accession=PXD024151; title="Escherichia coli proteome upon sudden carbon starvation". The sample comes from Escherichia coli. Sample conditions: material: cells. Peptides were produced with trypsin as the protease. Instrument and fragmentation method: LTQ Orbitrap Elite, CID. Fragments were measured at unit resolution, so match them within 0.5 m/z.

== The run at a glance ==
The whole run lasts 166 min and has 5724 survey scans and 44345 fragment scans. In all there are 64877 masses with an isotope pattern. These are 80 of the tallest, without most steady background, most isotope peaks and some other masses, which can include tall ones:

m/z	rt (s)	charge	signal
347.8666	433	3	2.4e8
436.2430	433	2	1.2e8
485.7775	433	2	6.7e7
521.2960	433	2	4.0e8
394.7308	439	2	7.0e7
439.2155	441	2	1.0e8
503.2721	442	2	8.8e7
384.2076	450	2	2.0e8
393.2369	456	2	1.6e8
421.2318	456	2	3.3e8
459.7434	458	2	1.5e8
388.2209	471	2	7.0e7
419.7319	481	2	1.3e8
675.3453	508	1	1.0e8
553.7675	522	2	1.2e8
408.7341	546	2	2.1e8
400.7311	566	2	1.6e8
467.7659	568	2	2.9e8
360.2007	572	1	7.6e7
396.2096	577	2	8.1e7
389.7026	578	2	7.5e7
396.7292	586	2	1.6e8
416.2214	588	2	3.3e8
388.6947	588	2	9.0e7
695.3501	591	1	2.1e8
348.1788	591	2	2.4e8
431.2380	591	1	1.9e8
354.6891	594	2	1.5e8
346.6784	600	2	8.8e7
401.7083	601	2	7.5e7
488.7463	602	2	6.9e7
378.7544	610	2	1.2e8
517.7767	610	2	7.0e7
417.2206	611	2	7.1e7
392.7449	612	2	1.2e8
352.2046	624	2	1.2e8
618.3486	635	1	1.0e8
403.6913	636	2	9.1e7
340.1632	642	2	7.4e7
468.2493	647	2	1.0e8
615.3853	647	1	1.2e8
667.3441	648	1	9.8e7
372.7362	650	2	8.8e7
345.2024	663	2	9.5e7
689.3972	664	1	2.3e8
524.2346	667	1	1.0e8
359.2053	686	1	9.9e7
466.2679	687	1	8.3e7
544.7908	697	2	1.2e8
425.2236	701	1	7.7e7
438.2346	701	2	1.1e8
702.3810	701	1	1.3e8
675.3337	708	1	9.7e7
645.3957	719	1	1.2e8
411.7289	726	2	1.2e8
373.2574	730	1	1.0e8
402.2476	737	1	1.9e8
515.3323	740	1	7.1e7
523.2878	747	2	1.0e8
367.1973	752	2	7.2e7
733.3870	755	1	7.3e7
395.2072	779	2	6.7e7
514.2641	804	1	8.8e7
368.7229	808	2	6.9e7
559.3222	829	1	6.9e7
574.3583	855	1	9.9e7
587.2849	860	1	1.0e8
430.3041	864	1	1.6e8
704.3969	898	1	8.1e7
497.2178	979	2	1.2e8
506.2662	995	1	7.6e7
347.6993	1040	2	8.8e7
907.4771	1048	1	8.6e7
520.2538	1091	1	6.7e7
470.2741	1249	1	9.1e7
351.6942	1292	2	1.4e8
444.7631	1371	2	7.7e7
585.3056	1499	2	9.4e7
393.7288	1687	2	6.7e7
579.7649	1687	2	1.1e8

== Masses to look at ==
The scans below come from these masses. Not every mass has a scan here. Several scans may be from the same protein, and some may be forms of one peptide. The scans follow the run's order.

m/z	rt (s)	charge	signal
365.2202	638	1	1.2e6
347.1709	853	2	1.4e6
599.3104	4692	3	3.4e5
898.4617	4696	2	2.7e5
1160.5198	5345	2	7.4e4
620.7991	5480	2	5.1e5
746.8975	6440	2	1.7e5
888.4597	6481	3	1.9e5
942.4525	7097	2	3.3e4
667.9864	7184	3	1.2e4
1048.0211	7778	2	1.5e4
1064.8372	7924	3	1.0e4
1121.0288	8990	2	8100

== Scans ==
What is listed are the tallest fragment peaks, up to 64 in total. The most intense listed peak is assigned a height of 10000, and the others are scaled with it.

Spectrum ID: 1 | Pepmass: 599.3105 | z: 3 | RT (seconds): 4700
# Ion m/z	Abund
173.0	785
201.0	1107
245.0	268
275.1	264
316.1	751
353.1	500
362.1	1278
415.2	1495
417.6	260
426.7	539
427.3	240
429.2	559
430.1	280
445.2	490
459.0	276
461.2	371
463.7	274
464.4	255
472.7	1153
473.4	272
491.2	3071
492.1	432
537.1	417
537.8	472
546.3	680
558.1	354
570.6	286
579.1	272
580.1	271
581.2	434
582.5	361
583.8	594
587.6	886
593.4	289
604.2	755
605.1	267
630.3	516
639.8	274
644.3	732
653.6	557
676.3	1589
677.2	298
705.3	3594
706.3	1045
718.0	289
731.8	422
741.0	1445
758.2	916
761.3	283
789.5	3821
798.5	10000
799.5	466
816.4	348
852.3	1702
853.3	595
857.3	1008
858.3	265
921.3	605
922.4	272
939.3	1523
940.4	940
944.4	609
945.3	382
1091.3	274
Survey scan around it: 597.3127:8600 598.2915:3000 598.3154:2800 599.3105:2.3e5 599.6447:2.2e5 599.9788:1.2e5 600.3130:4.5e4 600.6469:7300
Peptide: SLDEGQKVSFTIESGAK
ID confidence: 99%
Marked peaks: {"201.0": "b2", "275.1": "y3", "316.1": "b3", "353.1": "y7++", "362.1": "y4", "426.7": "y8++", "429.2": "b8++", "445.2": "b4", "472.7": "b9++", "491.2": "y5", "492.1": "y5 iso1", "546.3": "b10++", "583.8": "y11++", "587.6": "b11-H2O++", "604.2": "y6", "605.1": "y6 iso1", "630.3": "b6", "676.3": "y13++", "705.3": "y7", "706.3": "y7 iso1", "741.0": "y14++", "758.2": "b7", "761.3": "b14++", "789.5": "y15-H2O++ or b15++", "798.5": "y15++", "852.3": "y8", "853.3": "y8 iso1", "857.3": "b8", "858.3": "b8 iso1", "921.3": "y9-H2O", "939.3": "y9", "940.4": "y9 iso1", "944.4": "b9", "945.3": "b9 iso1"}

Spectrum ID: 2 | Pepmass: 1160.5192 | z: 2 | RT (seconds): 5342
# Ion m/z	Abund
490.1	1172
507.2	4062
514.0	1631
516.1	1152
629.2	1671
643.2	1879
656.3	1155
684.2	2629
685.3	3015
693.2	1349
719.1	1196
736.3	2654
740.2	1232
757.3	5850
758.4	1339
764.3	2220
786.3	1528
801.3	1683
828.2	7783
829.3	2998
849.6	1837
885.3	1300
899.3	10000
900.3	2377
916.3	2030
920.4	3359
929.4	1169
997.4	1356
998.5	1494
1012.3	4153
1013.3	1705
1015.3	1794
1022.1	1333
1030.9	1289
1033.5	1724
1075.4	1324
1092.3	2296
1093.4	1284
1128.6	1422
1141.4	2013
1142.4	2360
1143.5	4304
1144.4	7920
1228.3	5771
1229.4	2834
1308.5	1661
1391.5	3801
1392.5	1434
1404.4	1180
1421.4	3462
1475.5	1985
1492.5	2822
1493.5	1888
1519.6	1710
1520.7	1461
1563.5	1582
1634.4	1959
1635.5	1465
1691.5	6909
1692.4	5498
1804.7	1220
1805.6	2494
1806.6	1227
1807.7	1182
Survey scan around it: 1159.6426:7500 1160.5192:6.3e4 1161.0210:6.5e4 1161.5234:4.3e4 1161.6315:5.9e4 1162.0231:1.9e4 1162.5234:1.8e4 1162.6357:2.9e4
Peptide: MQQQLGDQYSELAANEGYM(ox)K
ID confidence: 99%
Marked peaks: {"514.0": "y4", "516.1": "b4", "629.2": "b5", "643.2": "y5", "740.2": "y6-NH3", "757.3": "y6", "758.4": "y6 iso1", "801.3": "b7", "828.2": "y7", "829.3": "y7 iso1", "899.3": "y8", "900.3": "y8 iso1", "1012.3": "y9", "1013.3": "y9 iso1", "1030.9": "y18++", "1075.4": "b9-NH3", "1092.3": "b9", "1093.4": "b9 iso1", "1141.4": "y10", "1228.3": "y11", "1229.4": "y11 iso1", "1308.5": "b11", "1391.5": "y12", "1392.5": "y12 iso1", "1404.4": "b12-NH3", "1421.4": "b12", "1475.5": "b13-NH3", "1492.5": "b13", "1493.5": "b13 iso1", "1519.6": "y13", "1520.7": "y13 iso1", "1563.5": "b14", "1691.5": "y15", "1692.4": "y15 iso1", "1804.7": "y16"}

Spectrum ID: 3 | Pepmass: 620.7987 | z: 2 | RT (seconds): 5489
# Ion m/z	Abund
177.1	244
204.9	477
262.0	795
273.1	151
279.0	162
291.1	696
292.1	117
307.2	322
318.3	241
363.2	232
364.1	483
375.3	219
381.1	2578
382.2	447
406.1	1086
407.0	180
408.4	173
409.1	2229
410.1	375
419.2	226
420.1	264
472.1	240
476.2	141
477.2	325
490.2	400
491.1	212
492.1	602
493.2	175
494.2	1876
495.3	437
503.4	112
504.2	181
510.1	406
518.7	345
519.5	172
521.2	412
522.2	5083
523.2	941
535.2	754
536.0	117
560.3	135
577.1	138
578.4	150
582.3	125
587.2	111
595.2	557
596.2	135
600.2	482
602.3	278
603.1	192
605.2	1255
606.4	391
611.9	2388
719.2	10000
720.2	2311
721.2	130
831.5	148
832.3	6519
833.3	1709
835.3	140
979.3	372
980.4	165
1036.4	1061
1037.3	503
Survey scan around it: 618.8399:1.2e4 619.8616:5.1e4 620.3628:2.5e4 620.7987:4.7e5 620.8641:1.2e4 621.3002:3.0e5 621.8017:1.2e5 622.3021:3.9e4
Peptide: GFGFITPDDGSK
ID confidence: 99%
Marked peaks: {"177.1": "a2", "204.9": "b2", "262.0": "b3", "291.1": "y3", "381.1": "a4", "406.1": "y4", "407.0": "y4 iso1", "409.1": "b4", "410.1": "b4 iso1", "490.2": "y9++", "494.2": "a5", "518.7": "y10++", "521.2": "y5", "522.2": "b5", "523.2": "b5 iso1", "595.2": "a6", "600.2": "y6-H2O", "605.2": "b6-H2O", "606.4": "b6-H2O iso1", "611.9": "p-H2O++", "719.2": "y7", "832.3": "y8", "833.3": "y8 iso1", "835.3": "b8", "1036.4": "y10", "1037.3": "y10 iso1"}

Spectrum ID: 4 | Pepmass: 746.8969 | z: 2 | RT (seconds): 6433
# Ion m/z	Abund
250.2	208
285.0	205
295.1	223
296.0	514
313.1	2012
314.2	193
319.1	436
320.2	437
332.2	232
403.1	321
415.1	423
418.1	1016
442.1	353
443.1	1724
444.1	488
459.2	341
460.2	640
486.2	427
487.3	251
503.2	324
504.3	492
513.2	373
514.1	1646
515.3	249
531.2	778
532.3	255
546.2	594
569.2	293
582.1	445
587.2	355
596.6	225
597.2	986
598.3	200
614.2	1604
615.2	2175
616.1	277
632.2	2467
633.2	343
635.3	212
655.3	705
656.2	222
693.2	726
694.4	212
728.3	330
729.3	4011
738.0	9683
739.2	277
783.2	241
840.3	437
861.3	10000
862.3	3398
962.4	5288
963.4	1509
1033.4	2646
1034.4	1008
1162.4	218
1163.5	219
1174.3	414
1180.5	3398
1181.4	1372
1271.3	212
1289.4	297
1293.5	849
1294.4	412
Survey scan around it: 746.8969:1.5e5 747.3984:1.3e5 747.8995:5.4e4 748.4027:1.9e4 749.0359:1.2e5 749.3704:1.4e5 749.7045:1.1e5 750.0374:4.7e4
Peptide: QAIFATPAFQVDGK
ID confidence: 99%
Marked peaks: {"285.0": "a3", "295.1": "b3-H2O", "296.0": "b3-NH3", "313.1": "b3", "319.1": "y3", "418.1": "y4", "442.1": "b4-H2O", "443.1": "b4-NH3", "444.1": "b4-NH3 iso1", "460.2": "b4", "503.2": "a5", "513.2": "b5-H2O", "514.1": "b5-NH3", "515.3": "b5-NH3 iso1", "531.2": "b5", "532.3": "b5 iso1", "546.2": "y5", "614.2": "b6-H2O", "615.2": "b6-NH3", "616.1": "b6-NH3 iso1", "632.2": "b6", "633.2": "b6 iso1", "693.2": "y6", "694.4": "y6 iso1", "729.3": "b7", "738.0": "p-H2O++", "861.3": "y8", "862.3": "y8 iso1", "962.4": "y9", "963.4": "y9 iso1", "1033.4": "y10", "1034.4": "y10 iso1", "1163.5": "y11-NH3", "1180.5": "y11", "1181.4": "y11 iso1", "1293.5": "y12", "1294.4": "y12 iso1"}

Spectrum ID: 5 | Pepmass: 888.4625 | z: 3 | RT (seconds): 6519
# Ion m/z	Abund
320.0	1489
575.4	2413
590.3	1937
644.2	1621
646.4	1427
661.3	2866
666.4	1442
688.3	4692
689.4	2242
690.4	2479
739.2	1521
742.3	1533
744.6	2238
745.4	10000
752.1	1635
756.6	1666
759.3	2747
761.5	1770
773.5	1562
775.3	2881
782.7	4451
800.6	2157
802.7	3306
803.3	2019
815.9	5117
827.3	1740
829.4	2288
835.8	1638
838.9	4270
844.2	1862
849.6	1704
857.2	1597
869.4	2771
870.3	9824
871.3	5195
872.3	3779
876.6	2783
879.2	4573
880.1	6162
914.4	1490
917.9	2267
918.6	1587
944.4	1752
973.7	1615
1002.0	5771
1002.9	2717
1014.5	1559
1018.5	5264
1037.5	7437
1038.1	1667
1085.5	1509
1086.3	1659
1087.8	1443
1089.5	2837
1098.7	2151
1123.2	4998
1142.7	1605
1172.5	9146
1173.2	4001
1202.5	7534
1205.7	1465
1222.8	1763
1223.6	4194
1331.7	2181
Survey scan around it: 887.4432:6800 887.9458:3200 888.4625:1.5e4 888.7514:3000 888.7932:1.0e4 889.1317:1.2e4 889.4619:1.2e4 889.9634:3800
Relative to scan 1, the neutral mass is about 867.46 Da heavier. The peaks in common include scan 1's b9 and b14++. Moved by the same mass: that scan's y3 to 1142.7 (y13 here).
Peptide: SLDEGQKVSFTIESGAKGPAAGNVTSL
ID confidence: 90%
Marked peaks: {"320.0": "y3", "590.3": "y6", "661.3": "y7", "761.5": "b14++", "829.4": "y9", "869.4": "y10-NH3", "917.9": "b18++", "944.4": "b9", "1002.0": "b20++", "1014.5": "y11", "1037.5": "b21++", "1085.5": "y12", "1123.2": "b23++", "1142.7": "y13", "1172.5": "b24++", "1223.6": "b25++"}

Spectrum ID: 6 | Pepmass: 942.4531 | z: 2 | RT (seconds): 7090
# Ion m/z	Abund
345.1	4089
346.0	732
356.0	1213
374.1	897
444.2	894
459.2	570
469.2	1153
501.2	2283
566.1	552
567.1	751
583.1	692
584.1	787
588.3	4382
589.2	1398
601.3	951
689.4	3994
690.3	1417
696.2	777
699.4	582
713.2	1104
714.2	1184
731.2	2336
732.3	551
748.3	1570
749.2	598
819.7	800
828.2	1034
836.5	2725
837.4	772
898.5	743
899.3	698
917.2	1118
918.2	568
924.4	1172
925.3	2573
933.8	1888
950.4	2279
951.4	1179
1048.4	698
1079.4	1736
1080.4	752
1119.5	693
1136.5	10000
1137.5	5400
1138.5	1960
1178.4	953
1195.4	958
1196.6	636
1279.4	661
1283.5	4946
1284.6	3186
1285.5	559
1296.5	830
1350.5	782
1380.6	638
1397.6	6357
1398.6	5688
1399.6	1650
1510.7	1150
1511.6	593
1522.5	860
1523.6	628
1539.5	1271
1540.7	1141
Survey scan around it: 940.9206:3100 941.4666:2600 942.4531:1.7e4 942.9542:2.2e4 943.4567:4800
Peptide: NDGSINFGENFTSGVGLR
ID confidence: 99%
Marked peaks: {"345.1": "y3", "356.0": "b4-H2O", "374.1": "b4", "444.2": "y4", "459.2": "a5", "469.2": "b5-H2O", "501.2": "y5", "583.1": "b6-H2O", "584.1": "b6-NH3", "588.3": "y6", "589.2": "y6 iso1", "601.3": "b6", "689.4": "y7", "690.3": "y7 iso1", "699.4": "y13++", "731.2": "b7-NH3", "732.3": "b7-NH3 iso1", "748.3": "b7", "749.2": "b7 iso1", "836.5": "y8", "837.4": "y8 iso1", "917.2": "b9-NH3", "918.2": "b9-NH3 iso1", "950.4": "y9", "951.4": "y9 iso1", "1048.4": "b10", "1079.4": "y10", "1080.4": "y10 iso1", "1119.5": "y11-NH3", "1136.5": "y11", "1137.5": "y11 iso1", "1178.4": "b11-NH3", "1195.4": "b11", "1196.6": "b11 iso1", "1279.4": "b12-NH3", "1283.5": "y12", "1284.6": "y12 iso1", "1296.5": "b12", "1380.6": "y13-NH3", "1397.6": "y13", "1398.6": "y13 iso1", "1510.7": "y14", "1522.5": "b15-NH3", "1523.6": "b15-NH3 iso1", "1539.5": "b15"}

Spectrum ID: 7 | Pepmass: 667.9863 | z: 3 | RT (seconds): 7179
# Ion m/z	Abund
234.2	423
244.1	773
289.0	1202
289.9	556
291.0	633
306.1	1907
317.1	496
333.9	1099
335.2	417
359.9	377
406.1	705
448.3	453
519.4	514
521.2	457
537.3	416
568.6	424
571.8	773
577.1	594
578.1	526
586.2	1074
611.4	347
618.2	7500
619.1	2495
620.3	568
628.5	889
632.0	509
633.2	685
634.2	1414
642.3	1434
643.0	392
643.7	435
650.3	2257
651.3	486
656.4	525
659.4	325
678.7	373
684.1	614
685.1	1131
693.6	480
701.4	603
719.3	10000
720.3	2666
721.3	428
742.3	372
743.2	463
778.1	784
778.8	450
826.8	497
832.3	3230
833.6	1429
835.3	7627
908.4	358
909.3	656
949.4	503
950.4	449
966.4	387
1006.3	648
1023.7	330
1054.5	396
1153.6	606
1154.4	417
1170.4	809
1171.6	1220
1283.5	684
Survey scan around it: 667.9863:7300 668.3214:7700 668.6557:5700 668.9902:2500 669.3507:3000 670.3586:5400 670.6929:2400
Against scan 3, the neutral mass is about 761.35 Da heavier. The peaks in common include scan 3's y3, y4, y5, y7 and y8. Moved by the same mass: that scan's b2 to 966.4 (b8 here), b4 to 1170.4 (b10 here), b5 to 1283.5 (b11 here).
Peptide: WFNADKGFGFITPDDGSK
ID confidence: 99%
Marked peaks: {"234.2": "y2", "291.0": "y3", "306.1": "a2", "406.1": "y4", "448.3": "b3", "521.2": "y5", "586.2": "b10++", "618.2": "y6", "619.1": "y6 iso1", "634.2": "b5", "642.3": "b11++", "685.1": "y13++", "719.3": "y7", "720.3": "y7 iso1", "742.3": "y14++", "832.3": "y8", "835.3": "y16++", "908.4": "y17++", "949.4": "b8-NH3", "966.4": "b8", "1006.3": "b9-NH3", "1170.4": "b10", "1283.5": "b11"}

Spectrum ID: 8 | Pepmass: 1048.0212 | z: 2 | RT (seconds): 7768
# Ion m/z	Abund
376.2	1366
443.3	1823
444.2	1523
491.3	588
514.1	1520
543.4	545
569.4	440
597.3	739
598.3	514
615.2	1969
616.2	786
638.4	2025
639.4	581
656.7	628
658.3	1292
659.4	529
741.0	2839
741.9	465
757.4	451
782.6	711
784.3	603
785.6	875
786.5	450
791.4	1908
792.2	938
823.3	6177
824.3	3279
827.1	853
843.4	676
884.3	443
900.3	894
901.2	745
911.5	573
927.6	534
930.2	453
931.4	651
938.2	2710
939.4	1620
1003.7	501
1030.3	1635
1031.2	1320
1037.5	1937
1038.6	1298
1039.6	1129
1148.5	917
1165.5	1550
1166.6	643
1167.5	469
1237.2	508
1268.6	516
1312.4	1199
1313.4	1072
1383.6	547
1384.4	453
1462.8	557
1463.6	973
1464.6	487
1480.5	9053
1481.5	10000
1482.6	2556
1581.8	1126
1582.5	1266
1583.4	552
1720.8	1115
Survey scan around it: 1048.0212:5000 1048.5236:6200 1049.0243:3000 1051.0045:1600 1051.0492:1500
Peptide: (pyro)-QAIFATPAFQVDGKFDNSR
ID confidence: 99%
Marked peaks: {"376.2": "y3", "443.3": "b4", "491.3": "y4", "514.1": "b5", "597.3": "b6-H2O", "615.2": "b6", "616.2": "b6 iso1", "638.4": "y5", "639.4": "y5 iso1", "656.7": "y11++", "741.0": "y13++", "791.4": "y14++", "823.3": "y7", "824.3": "y7 iso1", "827.1": "y15++", "900.3": "y16++", "938.2": "y8", "1037.5": "y9", "1038.6": "y9 iso1", "1148.5": "y10-NH3", "1165.5": "y10", "1166.6": "y10 iso1", "1312.4": "y11", "1313.4": "y11 iso1", "1383.6": "y12", "1462.8": "y13-H2O", "1463.6": "y13-NH3", "1464.6": "y13-NH3 iso1", "1480.5": "y13", "1481.5": "y13 iso1", "1581.8": "y14"}

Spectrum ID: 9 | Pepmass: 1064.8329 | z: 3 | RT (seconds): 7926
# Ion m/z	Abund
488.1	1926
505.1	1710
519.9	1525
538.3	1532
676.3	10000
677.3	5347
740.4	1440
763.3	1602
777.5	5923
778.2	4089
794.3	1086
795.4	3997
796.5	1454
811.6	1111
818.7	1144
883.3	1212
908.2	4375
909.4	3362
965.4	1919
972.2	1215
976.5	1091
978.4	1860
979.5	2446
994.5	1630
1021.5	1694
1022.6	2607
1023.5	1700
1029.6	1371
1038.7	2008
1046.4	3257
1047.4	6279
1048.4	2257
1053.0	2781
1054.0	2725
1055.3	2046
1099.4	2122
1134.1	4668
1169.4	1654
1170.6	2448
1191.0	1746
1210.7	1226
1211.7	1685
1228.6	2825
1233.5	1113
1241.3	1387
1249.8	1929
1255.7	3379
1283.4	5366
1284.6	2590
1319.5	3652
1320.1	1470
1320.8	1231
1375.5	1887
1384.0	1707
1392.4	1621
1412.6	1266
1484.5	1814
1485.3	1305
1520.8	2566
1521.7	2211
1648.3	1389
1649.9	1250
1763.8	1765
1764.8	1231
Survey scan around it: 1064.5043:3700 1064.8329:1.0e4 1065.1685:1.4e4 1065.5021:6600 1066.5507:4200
Peptide: QPVTEQEIASYYEQNKNN(deam)FMTPEQFR
ID confidence: 25%
Could also be: QPVTEQEIASYYEQNKN(deam)NFMTPEQFR, probability 25%; QPVTEQEIASYYEQ(deam)NKNNFMTPEQFR, probability 15%; QPVTEQEIASYYEQNKNNFMTPEQ(deam)FR, probability 10%
Too few site-determining ions to place the modification firmly.
Marked peaks (best match): {"538.3": "b5-NH3", "676.3": "y5", "677.3": "y5 iso1", "777.5": "y6", "795.4": "b7-NH3", "796.5": "b7-NH3 iso1", "908.2": "y7", "978.4": "b9-H2O", "979.5": "b9-NH3", "1046.4": "y16-H2O++", "1055.3": "y8 or y16++", "1099.4": "y17++", "1134.1": "b19-H2O++ or y18++", "1170.6": "y9", "1191.0": "y19++", "1228.6": "b11-H2O", "1255.7": "y20++", "1319.5": "y21++", "1384.0": "y22++", "1412.6": "y11", "1484.5": "y24++"}

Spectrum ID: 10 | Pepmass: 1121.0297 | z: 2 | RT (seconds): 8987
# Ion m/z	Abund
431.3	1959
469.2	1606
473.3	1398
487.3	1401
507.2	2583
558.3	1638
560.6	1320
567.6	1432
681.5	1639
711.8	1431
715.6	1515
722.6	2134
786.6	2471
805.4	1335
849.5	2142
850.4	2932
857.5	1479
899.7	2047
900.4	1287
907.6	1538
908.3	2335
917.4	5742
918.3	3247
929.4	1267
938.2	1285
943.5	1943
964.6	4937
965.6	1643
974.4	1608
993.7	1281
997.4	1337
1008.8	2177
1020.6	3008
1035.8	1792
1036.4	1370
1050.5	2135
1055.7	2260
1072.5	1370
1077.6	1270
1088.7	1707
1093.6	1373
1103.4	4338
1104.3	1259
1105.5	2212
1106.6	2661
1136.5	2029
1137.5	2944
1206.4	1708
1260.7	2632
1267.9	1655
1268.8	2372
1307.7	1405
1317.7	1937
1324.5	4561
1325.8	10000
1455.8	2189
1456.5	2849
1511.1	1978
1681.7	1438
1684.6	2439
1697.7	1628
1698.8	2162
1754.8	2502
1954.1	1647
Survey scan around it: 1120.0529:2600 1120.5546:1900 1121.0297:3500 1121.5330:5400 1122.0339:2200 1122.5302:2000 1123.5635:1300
Peptide: YN(-nh3)GILNQMGMTADQYAQALR
ID confidence: 65%
Could also be: YNGILN(-nh3)QMGMTADQYAQALR, probability 5%
Too few site-determining ions to place the modification firmly.
Marked peaks (best match): {"431.3": "b4", "469.2": "y4-H2O", "487.3": "y4", "558.3": "y5", "786.6": "b7", "849.5": "y7", "900.4": "b8-NH3", "917.4": "b8", "918.3": "b8 iso1", "964.6": "y8", "965.6": "y8 iso1", "974.4": "b9", "1035.8": "y9", "1077.6": "a10", "1088.7": "b10-NH3", "1105.5": "b10", "1136.5": "y10", "1206.4": "b11", "1260.7": "b12-NH3", "1267.9": "y11", "1307.7": "y12-NH3", "1324.5": "y12", "1455.8": "y13", "1697.7": "y15", "1754.8": "b16", "1954.1": "b18"}

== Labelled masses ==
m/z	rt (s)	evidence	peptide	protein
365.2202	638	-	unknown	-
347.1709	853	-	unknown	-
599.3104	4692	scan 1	SLDEGQKVSFTIESGAK	cspA
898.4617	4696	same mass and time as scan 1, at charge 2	SLDEGQKVSFTIESGAK	cspA
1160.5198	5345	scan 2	MQQQLGDQYSELAANEGYM(ox)K	ppiD
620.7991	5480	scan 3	GFGFITPDDGSK	cspA (or a close relative)
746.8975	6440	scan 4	QAIFATPAFQVDGK	ppiD
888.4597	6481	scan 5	SLDEGQKVSFTIESGAKGPAAGNVTSL	cspA
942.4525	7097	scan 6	NDGSINFGENFTSGVGLR	wbbJ
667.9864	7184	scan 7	WFNADKGFGFITPDDGSK	cspA (or a close relative)
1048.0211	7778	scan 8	(pyro)-QAIFATPAFQVDGKFDNSR	ppiD
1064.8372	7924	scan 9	QPVTEQEIASYYEQNKNN(deam)FMTPEQFR (only a guess)	ppiD, if the peptide is right
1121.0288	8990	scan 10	YN(-nh3)GILNQMGMTADQYAQALR (uncertain)	ppiD, if the peptide is right

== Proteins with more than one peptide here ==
- Scans 1, 3, 5 and 7: 4 peptides of Cold shock protein CspA (cspA, P0A9Y1). These scans cover residues 11-28 and 44-70 of its 70 residues. 2 of the peptides could also come from a close relative.
- Scans 2, 4 and 8: 3 peptides of Periplasmic chaperone PpiD (ppiD, P0ADY1). These scans cover residues 66-85 and 119-137 of its 623 residues. Scans 9 and 10 may belong here too.